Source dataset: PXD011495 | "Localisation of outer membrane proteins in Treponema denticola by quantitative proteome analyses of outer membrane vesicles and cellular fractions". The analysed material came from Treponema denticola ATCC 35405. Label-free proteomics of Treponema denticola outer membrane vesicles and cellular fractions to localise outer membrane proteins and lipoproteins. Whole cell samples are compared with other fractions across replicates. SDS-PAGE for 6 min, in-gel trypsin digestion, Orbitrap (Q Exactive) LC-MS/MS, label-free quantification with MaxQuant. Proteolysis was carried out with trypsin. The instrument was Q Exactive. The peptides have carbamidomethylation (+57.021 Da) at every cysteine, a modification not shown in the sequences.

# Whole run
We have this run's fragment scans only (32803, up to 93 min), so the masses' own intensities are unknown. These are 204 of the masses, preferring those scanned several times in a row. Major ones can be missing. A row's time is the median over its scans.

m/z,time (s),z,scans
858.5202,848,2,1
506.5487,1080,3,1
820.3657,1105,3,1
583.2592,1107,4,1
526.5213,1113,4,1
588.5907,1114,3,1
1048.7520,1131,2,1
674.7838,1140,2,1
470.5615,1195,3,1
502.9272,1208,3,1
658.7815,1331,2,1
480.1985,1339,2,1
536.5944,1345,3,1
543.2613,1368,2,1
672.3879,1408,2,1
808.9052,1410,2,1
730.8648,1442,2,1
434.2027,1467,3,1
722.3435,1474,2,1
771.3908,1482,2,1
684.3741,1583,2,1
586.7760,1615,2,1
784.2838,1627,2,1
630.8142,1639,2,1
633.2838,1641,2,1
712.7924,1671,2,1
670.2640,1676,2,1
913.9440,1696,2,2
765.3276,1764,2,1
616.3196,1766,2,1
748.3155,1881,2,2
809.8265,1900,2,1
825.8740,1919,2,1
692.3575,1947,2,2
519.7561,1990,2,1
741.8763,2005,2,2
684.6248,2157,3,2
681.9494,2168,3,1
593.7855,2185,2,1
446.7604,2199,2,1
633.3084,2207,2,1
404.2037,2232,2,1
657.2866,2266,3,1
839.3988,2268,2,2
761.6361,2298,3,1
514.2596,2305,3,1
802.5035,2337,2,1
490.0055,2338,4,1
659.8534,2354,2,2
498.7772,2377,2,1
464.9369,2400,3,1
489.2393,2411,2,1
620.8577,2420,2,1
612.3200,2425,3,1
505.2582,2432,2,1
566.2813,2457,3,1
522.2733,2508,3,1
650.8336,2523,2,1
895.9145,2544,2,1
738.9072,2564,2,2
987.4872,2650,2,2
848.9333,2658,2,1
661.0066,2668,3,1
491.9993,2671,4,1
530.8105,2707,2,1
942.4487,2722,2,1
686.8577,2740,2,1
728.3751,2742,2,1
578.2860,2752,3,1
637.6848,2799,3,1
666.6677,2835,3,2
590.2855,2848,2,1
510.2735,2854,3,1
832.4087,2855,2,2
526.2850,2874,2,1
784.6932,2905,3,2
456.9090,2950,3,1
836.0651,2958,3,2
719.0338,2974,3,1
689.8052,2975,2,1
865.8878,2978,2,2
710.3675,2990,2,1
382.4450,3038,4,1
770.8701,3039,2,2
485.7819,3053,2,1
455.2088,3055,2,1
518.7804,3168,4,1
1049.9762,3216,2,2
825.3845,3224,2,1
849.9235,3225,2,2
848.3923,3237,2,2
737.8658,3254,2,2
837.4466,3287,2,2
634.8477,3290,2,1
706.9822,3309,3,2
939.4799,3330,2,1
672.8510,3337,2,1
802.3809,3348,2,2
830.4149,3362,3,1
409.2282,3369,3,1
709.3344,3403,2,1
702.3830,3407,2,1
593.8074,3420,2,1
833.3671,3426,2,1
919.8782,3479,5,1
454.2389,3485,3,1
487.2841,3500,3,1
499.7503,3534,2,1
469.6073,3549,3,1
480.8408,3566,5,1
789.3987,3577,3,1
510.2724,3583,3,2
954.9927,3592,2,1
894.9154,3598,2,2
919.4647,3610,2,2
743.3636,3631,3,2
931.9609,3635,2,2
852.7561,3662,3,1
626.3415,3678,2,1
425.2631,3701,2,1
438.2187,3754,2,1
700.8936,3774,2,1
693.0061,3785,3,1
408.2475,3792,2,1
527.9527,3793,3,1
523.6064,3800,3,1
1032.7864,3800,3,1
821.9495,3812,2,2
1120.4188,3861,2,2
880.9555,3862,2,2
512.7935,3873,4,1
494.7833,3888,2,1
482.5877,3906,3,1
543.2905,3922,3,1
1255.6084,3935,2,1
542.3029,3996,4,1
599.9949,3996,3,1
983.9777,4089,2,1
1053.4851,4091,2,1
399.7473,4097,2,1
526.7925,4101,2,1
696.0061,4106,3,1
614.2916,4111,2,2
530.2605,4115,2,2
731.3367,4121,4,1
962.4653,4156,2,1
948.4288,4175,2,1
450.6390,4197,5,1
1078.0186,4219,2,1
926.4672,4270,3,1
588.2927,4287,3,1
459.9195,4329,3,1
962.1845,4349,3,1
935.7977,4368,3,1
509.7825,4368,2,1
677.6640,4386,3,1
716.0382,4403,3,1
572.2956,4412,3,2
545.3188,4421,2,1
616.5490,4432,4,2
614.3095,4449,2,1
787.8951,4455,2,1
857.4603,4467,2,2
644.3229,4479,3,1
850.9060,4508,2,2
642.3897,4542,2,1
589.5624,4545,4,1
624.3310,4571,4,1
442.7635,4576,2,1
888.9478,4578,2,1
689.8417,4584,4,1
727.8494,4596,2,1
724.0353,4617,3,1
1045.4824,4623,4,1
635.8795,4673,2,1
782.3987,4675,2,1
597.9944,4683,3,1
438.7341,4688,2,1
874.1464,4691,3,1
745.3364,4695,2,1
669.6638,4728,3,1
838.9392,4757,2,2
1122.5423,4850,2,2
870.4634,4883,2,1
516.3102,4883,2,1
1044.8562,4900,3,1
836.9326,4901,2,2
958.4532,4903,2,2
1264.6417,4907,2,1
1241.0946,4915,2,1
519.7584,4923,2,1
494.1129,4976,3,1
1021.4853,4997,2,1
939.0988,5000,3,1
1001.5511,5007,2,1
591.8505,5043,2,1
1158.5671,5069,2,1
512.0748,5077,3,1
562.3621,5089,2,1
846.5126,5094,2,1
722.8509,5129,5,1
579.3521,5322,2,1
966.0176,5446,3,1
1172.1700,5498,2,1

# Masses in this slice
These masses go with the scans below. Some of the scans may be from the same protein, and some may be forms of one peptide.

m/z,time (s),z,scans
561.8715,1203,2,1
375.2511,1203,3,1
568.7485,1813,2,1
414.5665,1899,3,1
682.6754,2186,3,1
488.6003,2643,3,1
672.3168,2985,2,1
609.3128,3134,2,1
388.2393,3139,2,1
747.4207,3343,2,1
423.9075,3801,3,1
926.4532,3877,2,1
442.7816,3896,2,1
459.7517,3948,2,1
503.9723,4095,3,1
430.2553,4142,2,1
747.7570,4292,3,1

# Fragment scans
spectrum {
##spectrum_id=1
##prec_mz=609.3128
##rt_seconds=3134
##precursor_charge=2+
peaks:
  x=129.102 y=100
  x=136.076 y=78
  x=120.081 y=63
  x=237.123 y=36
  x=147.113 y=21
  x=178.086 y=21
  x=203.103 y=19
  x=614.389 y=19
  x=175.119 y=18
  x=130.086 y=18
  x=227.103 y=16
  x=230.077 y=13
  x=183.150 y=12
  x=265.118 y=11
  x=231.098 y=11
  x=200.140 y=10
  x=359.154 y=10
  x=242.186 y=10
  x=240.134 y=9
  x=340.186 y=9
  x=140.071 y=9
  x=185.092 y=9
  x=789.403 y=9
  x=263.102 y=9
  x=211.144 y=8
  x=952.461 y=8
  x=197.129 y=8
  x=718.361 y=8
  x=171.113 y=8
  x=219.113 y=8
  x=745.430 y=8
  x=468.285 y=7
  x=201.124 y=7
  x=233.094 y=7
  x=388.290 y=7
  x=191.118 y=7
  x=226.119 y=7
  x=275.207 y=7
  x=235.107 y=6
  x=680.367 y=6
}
Ion assignments: no ion series assigned
Peptide: unknown

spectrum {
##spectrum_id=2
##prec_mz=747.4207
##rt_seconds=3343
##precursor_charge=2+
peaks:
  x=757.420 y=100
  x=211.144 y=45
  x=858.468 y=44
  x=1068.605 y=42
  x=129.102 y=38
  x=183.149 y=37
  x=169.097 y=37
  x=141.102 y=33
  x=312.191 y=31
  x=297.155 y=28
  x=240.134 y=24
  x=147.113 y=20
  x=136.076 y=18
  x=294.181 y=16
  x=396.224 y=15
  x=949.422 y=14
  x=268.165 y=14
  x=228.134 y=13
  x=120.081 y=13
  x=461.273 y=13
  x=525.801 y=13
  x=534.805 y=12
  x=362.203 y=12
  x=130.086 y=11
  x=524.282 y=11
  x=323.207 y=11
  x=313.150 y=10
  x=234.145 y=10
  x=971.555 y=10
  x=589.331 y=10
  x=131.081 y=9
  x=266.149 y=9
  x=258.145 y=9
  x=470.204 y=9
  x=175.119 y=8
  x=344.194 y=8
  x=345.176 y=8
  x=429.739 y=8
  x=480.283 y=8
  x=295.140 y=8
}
Ion assignments: 147.11 is y1 +K, 234.15 is y2 +S, 362.20 is y3 +Q, 461.27 is y4 +V, 589.33 is y5 +Q, 757.42 is y7 +PA, 858.47 is y8 +T, 429.74 is y8++, 971.56 is y9 +L, 1068.61 is y10 +P, 534.81 is y10++, 258.15 is b3 +GSL, 129.10 is y1-H2O, 130.09 is y1-NH3, 344.19 is y3-H2O, 345.18 is y3-NH3, 525.80 is y10-H2O++, 240.13 is b3-H2O, 141.10 is internal-PA-CO, 169.10 is internal-PA, 183.15 is internal-LP-CO, 211.14 is internal-LP, 228.13 is internal-QV, 266.15 is internal-PAP, 294.18 is internal-PLT-H2O, 297.16 is internal-PAQ, 312.19 is internal-PLT, 396.22 is internal-PAQV, 480.28 is internal-PAPLT, 524.28 is internal-PAQVQ
Peptide: GSLPAPLTPAQVQSK (0.99)

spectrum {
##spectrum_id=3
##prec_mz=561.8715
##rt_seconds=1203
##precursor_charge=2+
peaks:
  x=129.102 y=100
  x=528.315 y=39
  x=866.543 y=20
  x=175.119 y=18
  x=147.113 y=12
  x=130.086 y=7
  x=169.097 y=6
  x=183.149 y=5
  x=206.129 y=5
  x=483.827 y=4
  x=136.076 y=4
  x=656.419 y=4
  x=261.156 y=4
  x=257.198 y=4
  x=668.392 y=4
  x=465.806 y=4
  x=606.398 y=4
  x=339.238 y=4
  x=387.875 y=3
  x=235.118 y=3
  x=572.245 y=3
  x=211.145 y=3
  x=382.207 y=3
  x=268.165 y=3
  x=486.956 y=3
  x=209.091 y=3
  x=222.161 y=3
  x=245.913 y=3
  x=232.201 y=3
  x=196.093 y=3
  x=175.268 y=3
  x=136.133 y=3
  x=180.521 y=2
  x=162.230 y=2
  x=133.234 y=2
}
Ion assignments: 147.11 is y1 +K, 261.16 is y2 +N, 528.32 is y5 +PAV, 866.54 is y8 +PLK, 257.20 is b2 +KK, 129.10 is y1-H2O, 130.09 is y1-NH3, 268.17 is internal-PAV, 339.24 is internal-KPL, 382.21 is internal-PAVN, 606.40 is internal-PLKPAV
Peptide: KKPLKPAVNK (0.90)

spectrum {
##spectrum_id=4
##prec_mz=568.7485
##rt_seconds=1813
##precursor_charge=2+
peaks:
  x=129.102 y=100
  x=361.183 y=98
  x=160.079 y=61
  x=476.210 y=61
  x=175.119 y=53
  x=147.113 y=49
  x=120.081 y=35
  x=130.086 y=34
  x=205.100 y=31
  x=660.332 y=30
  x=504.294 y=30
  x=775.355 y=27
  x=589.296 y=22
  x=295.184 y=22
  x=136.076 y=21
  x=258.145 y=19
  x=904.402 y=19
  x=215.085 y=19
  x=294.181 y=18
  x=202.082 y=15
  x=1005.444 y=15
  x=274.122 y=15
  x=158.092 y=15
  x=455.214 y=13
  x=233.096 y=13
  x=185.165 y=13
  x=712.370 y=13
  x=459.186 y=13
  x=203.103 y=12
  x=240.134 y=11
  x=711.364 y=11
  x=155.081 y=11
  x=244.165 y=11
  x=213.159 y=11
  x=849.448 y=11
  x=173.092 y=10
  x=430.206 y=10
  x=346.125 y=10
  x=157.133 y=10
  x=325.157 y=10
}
Ion assignments: no ion series assigned
Peptide: no confident match

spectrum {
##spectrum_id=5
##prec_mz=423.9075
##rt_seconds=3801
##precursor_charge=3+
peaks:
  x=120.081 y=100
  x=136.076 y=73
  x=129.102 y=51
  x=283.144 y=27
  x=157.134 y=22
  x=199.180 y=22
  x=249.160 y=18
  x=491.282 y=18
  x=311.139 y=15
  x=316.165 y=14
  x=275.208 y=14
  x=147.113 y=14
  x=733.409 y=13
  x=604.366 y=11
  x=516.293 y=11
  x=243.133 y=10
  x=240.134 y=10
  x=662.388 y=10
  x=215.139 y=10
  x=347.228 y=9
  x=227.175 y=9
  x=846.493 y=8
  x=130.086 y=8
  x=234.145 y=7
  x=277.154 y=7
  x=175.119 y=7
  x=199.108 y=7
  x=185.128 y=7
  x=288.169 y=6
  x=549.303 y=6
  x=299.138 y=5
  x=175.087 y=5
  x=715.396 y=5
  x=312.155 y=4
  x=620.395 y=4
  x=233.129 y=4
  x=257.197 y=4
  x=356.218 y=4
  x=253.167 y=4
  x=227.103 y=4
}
Ion assignments: 147.11 is y1 +K, 275.21 is y2 +K, 491.28 is y4 +SE, 604.37 is y5 +I, 733.41 is y6 +E, 846.49 is y7 +L, 311.14 is b2 +FY, 129.10 is y1-H2O, 130.09 is y1-NH3, 257.20 is y2-H2O, 715.40 is y6-H2O, 283.14 is a2, 199.18 is internal-LL-CO, 215.14 is internal-LE-CO, 227.18 is internal-LL, 243.13 is internal-LE, 249.16 is internal-YL-CO, 277.15 is internal-YL, 356.22 is internal-LLE, 120.08 is immonium F, 136.08 is immonium Y
Peptide: FYLLEISEKK (0.99)

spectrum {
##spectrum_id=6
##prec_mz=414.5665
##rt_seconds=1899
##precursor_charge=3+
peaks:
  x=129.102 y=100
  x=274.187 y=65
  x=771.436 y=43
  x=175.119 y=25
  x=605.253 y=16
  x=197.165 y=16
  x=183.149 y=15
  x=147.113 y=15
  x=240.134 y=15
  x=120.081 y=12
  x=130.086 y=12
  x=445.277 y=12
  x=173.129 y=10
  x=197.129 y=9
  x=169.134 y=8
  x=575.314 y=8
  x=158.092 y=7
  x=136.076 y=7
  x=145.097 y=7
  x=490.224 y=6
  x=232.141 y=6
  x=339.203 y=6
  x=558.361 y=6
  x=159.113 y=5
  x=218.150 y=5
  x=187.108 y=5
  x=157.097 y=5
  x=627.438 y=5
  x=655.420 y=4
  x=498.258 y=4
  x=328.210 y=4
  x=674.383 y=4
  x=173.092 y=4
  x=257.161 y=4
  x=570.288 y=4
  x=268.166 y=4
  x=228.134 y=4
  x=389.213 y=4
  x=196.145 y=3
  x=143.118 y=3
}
Ion assignments: 175.12 is y1 +R, 274.19 is y2 +V, 389.21 is y3 +D, 575.31 is y5 +SV, 674.38 is y6 +V, 771.44 is y7 +P, 157.10 is b2 +VG, 158.09 is y1-NH3, 257.16 is y2-NH3, 129.10 is a2, 159.11 is internal-VS-CO, 169.13 is internal-PV-CO, 187.11 is internal-VS, 197.13 is internal-PV, 498.26 is internal-PVSVD
Peptide: VGGEKPVSVDVR (0.99)

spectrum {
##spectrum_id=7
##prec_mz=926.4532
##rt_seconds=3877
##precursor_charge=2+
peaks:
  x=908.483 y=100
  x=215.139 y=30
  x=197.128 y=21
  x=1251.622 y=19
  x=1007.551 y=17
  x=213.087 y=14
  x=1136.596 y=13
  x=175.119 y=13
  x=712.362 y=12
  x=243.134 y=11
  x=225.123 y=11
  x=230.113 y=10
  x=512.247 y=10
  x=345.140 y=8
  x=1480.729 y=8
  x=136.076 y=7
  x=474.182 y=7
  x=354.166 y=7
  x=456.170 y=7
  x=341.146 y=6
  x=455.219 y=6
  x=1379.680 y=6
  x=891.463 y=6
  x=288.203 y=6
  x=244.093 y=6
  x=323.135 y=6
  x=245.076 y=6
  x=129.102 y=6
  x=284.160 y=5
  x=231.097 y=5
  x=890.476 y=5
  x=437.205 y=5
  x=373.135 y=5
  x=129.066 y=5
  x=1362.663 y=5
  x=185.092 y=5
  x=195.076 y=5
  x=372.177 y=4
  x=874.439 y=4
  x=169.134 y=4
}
Ion assignments: 175.12 is y1 +R, 512.25 is y4 +SSY, 712.36 is y6 +SL, 908.48 is y8 +PV, 1007.55 is y9 +V, 1136.60 is y10 +E, 1251.62 is y11 +D, 1379.68 is y12 +Q, 1480.73 is y13 +T, 243.13 is b2 +EI, 372.18 is b3 +E, 890.48 is y8-H2O, 891.46 is y8-NH3, 1362.66 is y12-NH3, 225.12 is b2-H2O, 354.17 is b3-H2O, 455.22 is b4-H2O, 215.14 is a2, 169.13 is internal-VP-CO, 197.13 is internal-VP, 213.09 is internal-ET-H2O, 230.11 is internal-TQ, 231.10 is internal-ET, 244.09 is internal-QD, 245.08 is internal-DE, 284.16 is internal-PVS, 345.14 is internal-TQD, 373.14 is internal-QDE, 474.18 is internal-ETQD, 136.08 is immonium Y
Peptide: EIETQDEVPVSLSSYR (0.99)

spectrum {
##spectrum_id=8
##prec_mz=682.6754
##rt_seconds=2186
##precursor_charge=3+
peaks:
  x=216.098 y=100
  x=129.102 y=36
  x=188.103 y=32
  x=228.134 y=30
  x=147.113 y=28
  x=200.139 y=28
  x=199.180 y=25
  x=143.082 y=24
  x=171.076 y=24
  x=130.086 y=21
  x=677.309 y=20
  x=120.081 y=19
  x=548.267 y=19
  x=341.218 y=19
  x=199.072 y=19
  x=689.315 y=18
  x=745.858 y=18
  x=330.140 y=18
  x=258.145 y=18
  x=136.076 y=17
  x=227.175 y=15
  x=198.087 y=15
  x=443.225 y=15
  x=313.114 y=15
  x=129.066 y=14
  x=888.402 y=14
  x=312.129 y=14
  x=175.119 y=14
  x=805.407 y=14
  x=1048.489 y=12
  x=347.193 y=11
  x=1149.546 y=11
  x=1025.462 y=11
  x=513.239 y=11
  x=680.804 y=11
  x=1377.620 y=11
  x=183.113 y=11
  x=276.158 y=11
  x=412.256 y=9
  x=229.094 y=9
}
Ion assignments: 147.11 is y1 +K, 276.16 is y2 +E, 347.19 is y3 +A, 548.27 is y5 +SN, 677.31 is y6 +E, 805.41 is y7 +K, 1048.49 is y9 +NE, 1149.55 is y10 +T, 1377.62 is y12 +NN, 689.32 is y12++, 745.86 is y13++ +L, 216.10 is b2 +NT, 330.14 is b3 +N, 443.23 is b4 +L, 129.10 is y1-H2O, 130.09 is y1-NH3, 258.15 is y2-H2O, 680.80 is y12-NH3++, 198.09 is b2-H2O, 199.07 is b2-NH3, 312.13 is b3-H2O, 313.11 is b3-NH3, 188.10 is a2, 199.18 is internal-LL-CO, 200.14 is internal-NL-CO, 227.18 is internal-LL, 228.13 is internal-NL, 229.09 is internal-NN, 341.22 is internal-NLL
Peptide: NTNLLLNNTNEKESNAEK (0.99)

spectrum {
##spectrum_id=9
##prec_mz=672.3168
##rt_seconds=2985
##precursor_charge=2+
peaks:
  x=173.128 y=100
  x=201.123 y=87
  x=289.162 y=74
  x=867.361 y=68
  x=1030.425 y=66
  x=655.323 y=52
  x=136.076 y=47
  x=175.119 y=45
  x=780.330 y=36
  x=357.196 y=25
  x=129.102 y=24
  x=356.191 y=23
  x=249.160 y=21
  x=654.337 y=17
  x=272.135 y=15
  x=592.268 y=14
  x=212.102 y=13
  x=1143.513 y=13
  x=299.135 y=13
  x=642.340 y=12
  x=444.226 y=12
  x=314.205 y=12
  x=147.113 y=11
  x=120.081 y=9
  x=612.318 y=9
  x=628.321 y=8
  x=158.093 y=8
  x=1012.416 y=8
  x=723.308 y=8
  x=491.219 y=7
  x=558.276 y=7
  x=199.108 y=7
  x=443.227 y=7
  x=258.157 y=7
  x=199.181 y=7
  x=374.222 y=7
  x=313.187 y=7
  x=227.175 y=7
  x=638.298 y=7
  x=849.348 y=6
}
Ion assignments: 175.12 is y1 +R, 289.16 is y2 +N, 491.22 is y4 +SD, 592.27 is y5 +T, 723.31 is y6 +M, 780.33 is y7 +G, 867.36 is y8 +S, 1030.43 is y9 +Y, 1143.51 is y10 +I, 201.12 is b2 +SL, 314.21 is b3 +I, 158.09 is y1-NH3, 272.14 is y2-NH3, 849.35 is y8-H2O, 1012.42 is y9-H2O, 173.13 is a2, 199.18 is internal-LI-CO, 227.18 is internal-LI, 136.08 is immonium Y
Peptide: SLIYSGMTSDNR (0.99)

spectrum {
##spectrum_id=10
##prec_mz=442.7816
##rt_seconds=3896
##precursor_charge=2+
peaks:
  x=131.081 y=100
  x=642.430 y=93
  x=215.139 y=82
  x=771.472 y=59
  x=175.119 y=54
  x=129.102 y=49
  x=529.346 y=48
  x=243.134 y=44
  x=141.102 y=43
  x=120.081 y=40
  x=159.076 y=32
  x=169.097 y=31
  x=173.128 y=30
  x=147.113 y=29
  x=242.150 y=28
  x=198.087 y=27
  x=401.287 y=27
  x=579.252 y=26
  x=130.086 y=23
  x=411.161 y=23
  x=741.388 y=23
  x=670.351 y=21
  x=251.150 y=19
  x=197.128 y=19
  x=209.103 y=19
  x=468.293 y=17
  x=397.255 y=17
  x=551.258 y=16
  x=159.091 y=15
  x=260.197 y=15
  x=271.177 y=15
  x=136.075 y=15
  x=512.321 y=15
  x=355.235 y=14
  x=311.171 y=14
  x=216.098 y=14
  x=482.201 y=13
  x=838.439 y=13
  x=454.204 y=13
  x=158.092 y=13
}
Ion assignments: 175.12 is y1 +R, 401.29 is y3 +LL, 529.35 is y4 +Q, 642.43 is y5 +I, 771.47 is y6 +E, 243.13 is b2 +IE, 158.09 is y1-NH3, 271.18 is y2-NH3, 512.32 is y4-NH3, 215.14 is a2, 355.24 is internal-IQL
Peptide: IEIQLLR (0.99)

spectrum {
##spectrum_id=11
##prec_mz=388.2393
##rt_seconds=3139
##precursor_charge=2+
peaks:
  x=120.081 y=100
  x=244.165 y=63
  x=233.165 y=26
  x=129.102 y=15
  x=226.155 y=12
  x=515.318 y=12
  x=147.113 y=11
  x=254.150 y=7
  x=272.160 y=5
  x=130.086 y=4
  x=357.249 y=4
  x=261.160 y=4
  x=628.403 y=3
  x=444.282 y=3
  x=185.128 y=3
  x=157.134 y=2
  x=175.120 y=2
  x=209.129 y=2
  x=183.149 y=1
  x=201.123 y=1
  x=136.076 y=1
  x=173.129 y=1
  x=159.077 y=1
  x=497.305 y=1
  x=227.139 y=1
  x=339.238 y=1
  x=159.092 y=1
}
Ion assignments: 147.11 is y1 +K, 244.17 is y2 +P, 357.25 is y3 +L, 444.28 is y4 +S, 515.32 is y5 +A, 628.40 is y6 +L, 261.16 is b2 +FL, 129.10 is y1-H2O, 130.09 is y1-NH3, 226.16 is y2-H2O, 227.14 is y2-NH3, 339.24 is y3-H2O, 497.31 is y5-H2O, 233.17 is a2, 157.13 is internal-LA-CO, 159.08 is internal-AS, 173.13 is internal-SL-CO, 185.13 is internal-LA, 201.12 is internal-SL, 254.15 is internal-LAS-H2O, 272.16 is internal-LAS, 120.08 is immonium F
Peptide: FLASLPK (0.99)

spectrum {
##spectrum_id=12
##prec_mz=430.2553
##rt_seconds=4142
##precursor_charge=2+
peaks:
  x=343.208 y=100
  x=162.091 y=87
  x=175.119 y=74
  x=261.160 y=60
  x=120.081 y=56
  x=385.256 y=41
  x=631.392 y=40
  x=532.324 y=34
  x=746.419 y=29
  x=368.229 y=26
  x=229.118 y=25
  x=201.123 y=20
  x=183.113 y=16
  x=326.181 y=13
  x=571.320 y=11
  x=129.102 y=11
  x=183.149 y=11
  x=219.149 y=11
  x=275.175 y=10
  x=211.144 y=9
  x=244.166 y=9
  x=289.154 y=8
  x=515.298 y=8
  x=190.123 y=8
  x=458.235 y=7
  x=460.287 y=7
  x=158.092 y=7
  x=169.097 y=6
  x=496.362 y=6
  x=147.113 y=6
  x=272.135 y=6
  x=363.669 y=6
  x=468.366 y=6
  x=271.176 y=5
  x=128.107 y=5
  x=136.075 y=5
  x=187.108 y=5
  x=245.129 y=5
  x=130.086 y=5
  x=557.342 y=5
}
Ion assignments: 175.12 is y1 +R, 385.26 is y3 +PL, 532.32 is y4 +F, 631.39 is y5 +V, 746.42 is y6 +D, 229.12 is b2 +LD, 158.09 is y1-NH3, 271.18 is y2-NH3, 368.23 is y3-NH3, 515.30 is y4-NH3, 201.12 is a2, 183.15 is internal-PL-CO, 211.14 is internal-PL, 245.13 is internal-FP, 120.08 is immonium F
Peptide: LDVFPLR (0.99)

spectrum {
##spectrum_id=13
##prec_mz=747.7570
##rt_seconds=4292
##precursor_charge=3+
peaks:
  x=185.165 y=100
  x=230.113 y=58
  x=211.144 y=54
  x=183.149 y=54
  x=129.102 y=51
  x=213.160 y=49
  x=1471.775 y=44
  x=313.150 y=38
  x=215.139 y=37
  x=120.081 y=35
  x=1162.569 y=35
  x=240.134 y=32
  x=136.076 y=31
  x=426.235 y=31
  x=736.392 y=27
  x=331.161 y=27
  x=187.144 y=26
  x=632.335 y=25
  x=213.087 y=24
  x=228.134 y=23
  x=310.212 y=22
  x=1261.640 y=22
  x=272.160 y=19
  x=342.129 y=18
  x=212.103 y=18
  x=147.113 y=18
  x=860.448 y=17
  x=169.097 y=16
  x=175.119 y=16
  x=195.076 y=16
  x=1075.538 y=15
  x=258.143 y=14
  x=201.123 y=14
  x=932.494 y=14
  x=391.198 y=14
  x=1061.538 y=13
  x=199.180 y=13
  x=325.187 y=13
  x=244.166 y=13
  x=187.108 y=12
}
Ion assignments: 147.11 is y1 +K, 632.34 is y5, 860.45 is y7 +ID, 1075.54 is y9 +SQ, 1162.57 is y10 +S, 1261.64 is y11 +V, 1471.78 is y13 +PI, 736.39 is y13++, 213.16 is b2 +IV, 129.10 is y1-H2O, 185.17 is a2, 310.21 is internal-PIV, 313.15 is internal-TQT-H2O, 331.16 is internal-TQT
Peptide: IVTQTIIPIVSSQIDNENKK as its M+1 isotope (0.90)

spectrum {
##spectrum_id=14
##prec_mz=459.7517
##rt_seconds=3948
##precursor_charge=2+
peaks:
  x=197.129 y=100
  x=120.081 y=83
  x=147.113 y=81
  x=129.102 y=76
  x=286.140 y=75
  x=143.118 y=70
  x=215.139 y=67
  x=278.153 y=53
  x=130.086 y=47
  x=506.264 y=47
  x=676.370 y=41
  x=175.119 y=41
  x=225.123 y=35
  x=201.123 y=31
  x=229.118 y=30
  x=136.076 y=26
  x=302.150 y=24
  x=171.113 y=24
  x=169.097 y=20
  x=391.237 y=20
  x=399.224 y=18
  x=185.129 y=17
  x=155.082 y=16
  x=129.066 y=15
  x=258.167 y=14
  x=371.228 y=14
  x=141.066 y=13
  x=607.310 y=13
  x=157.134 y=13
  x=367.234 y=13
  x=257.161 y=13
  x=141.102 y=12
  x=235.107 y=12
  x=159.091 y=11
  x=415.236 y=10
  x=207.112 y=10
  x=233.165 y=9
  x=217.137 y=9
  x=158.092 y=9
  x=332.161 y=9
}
Ion assignments: 147.11 is y1 +K, 278.15 is y2 +M, 391.24 is y3 +L, 506.26 is y4 +D, 676.37 is y6 +GI, 129.10 is y1-H2O, 130.09 is y1-NH3, 225.12 is b2-H2O, 215.14 is a2, 286.14 is internal-GID, 399.22 is internal-LGID
Peptide: ELGIDLMK (0.99)

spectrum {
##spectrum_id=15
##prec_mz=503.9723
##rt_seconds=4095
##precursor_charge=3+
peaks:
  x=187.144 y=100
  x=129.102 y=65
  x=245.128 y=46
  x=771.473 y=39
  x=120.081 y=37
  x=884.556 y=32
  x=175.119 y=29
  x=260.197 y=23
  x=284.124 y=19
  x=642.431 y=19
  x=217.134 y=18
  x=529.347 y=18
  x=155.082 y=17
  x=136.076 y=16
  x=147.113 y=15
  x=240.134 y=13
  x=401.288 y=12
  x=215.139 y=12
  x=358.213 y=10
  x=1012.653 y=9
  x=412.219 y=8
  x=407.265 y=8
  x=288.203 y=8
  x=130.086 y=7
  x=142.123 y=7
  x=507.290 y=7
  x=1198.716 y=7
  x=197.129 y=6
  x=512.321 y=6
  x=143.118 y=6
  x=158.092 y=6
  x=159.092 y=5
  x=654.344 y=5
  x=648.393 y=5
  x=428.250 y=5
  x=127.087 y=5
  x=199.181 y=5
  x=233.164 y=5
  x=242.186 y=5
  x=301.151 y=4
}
Compared with scan 10, this peptide measures about 625.35 Da heavier. Shared peaks include scan 10's y1, y3, y4, y5 and y6.
Ion assignments: 175.12 is y1 +R, 288.20 is y2 +L, 401.29 is y3 +L, 529.35 is y4 +Q, 642.43 is y5 +I, 771.47 is y6 +E, 884.56 is y7 +I, 1012.65 is y8 +K, 1198.72 is y10 +GE, 648.39 is y11++ +P, 215.14 is b2 +TI, 158.09 is y1-NH3, 512.32 is y4-NH3, 197.13 is b2-H2O, 187.14 is a2, 127.09 is internal-PG-CO, 155.08 is internal-PG, 242.19 is internal-KI, 284.12 is internal-PGE, 412.22 is internal-PGEK, 428.25 is internal-GEKI, 654.34 is internal-PGEKIE
Peptide: TIPGEKIEIQLLR (0.99)

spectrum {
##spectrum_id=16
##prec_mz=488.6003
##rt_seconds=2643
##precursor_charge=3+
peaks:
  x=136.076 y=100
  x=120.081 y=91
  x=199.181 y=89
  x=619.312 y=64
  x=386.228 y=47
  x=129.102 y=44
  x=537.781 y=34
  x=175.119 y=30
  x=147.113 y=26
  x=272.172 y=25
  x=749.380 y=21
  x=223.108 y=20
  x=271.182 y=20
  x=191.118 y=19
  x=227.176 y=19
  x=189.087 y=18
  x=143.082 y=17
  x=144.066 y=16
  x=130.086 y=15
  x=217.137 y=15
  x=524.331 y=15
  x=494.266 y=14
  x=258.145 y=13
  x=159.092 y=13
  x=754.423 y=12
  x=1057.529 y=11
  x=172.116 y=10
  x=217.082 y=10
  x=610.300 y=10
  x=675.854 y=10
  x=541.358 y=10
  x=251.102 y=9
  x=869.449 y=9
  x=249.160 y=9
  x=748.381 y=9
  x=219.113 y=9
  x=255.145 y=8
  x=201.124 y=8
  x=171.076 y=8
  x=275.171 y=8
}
Ion assignments: 175.12 is y1 +R, 272.17 is y2 +P, 541.36 is y4 +LR, 271.18 is y4++, 386.23 is y6++ +TE, 494.27 is y8++ +TD, 537.78 is y9++ +S, 619.31 is y10++ +Y, 675.85 is y11++ +I, 227.18 is b2 +II, 255.15 is y2-NH3, 524.33 is y4-NH3, 754.42 is y6-NH3, 869.45 is y7-NH3, 1057.53 is y9-NH3, 199.18 is a2, 171.08 is internal-ST-H2O, 189.09 is internal-ST, 217.08 is internal-TD, 223.11 is internal-YS-CO, 251.10 is internal-YS, 136.08 is immonium Y
Peptide: IIYSTDTELRPR (0.99)

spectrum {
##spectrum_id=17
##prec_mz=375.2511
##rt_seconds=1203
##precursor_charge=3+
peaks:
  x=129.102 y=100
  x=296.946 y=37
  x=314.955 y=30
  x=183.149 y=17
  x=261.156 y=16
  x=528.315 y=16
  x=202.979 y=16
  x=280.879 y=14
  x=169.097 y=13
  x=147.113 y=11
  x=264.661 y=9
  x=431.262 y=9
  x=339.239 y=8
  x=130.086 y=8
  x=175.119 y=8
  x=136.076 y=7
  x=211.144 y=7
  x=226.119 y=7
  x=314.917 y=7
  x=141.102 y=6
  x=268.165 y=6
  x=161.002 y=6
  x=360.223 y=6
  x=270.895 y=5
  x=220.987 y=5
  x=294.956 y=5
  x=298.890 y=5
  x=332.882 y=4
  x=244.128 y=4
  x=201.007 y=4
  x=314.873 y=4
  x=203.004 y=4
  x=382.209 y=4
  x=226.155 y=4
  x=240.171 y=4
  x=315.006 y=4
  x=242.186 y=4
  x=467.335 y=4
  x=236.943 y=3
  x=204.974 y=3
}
Ion assignments: 147.11 is y1 +K, 261.16 is y2 +N, 360.22 is y3 +V, 431.26 is y4 +A, 528.32 is y5 +P, 264.66 is y5++, 129.10 is b2++ +KK, 467.34 is b4 +PL, 130.09 is y1-NH3, 244.13 is y2-NH3, 240.17 is b2-NH3, 141.10 is internal-PA-CO, 169.10 is internal-PA, 183.15 is internal-PL-CO, 211.14 is internal-PL, 226.16 is internal-KP, 242.19 is internal-LK, 268.17 is internal-PAV, 339.24 is internal-KPL, 382.21 is internal-PAVN
Peptide: KKPLKPAVNK as its M+1 isotope (0.99)

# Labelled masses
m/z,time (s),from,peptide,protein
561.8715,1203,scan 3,KKPLKPAVNK,"Sigma-54 dependent transcriptional regulator, putative (Q73KB0)"
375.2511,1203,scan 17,KKPLKPAVNK as its M+1 isotope,"Sigma-54 dependent transcriptional regulator, putative (Q73KB0)"
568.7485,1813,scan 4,unlabelled,-
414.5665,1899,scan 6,VGGEKPVSVDVR,"Sigma-54 dependent transcriptional regulator, putative (Q73KB0)"
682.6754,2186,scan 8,NTNLLLNNTNEKESNAEK,Pallilysin beta barrel domain-containing protein (Q73PF9)
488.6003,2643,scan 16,IIYSTDTELRPR,Metallo-beta-lactamase family protein (Q73MG7)
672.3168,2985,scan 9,SLIYSGMTSDNR,Pallilysin beta barrel domain-containing protein (Q73PF9)
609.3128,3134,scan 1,unlabelled,-
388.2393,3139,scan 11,FLASLPK,Metallo-beta-lactamase family protein (Q73MG7)
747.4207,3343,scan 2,GSLPAPLTPAQVQSK,Metallo-beta-lactamase family protein (Q73MG7)
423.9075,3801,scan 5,FYLLEISEKK,Pallilysin beta barrel domain-containing protein (Q73PF9)
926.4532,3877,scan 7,EIETQDEVPVSLSSYR,Pallilysin beta barrel domain-containing protein (Q73PF9)
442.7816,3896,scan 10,IEIQLLR,Pallilysin beta barrel domain-containing protein (Q73PF9)
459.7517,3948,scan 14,ELGIDLMK,Metallo-beta-lactamase family protein (Q73MG7)
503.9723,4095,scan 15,TIPGEKIEIQLLR,Pallilysin beta barrel domain-containing protein (Q73PF9)
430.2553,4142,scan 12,LDVFPLR,"Sigma-54 dependent transcriptional regulator, putative (Q73KB0)"
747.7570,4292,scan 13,IVTQTIIPIVSSQIDNENKK as its M+1 isotope,Pallilysin beta barrel domain-containing protein (Q73PF9)

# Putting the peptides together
- Scans 2, 11, 14 and 16: 4 peptides of Metallo-beta-lactamase family protein (TDE_1541, Q73MG7). These scans cover residues 10-24, 46-52, 85-92 and 208-219 of its 320 residues.
- Scans 3, 6, 12 and 17: 3 peptides of Sigma-54 dependent transcriptional regulator, putative (TDE_2309, Q73KB0). These scans cover residues 310-321, 347-353 and 442-451 of its 513 residues.
- Scans 5, 7, 8, 9, 10, 13 and 15: 7 peptides of Pallilysin beta barrel domain-containing protein (TDE_0840, Q73PF9). These scans cover residues 37-56, 149-160, 194-209, 246-258, 373-390 and 452-461 of its 491 residues.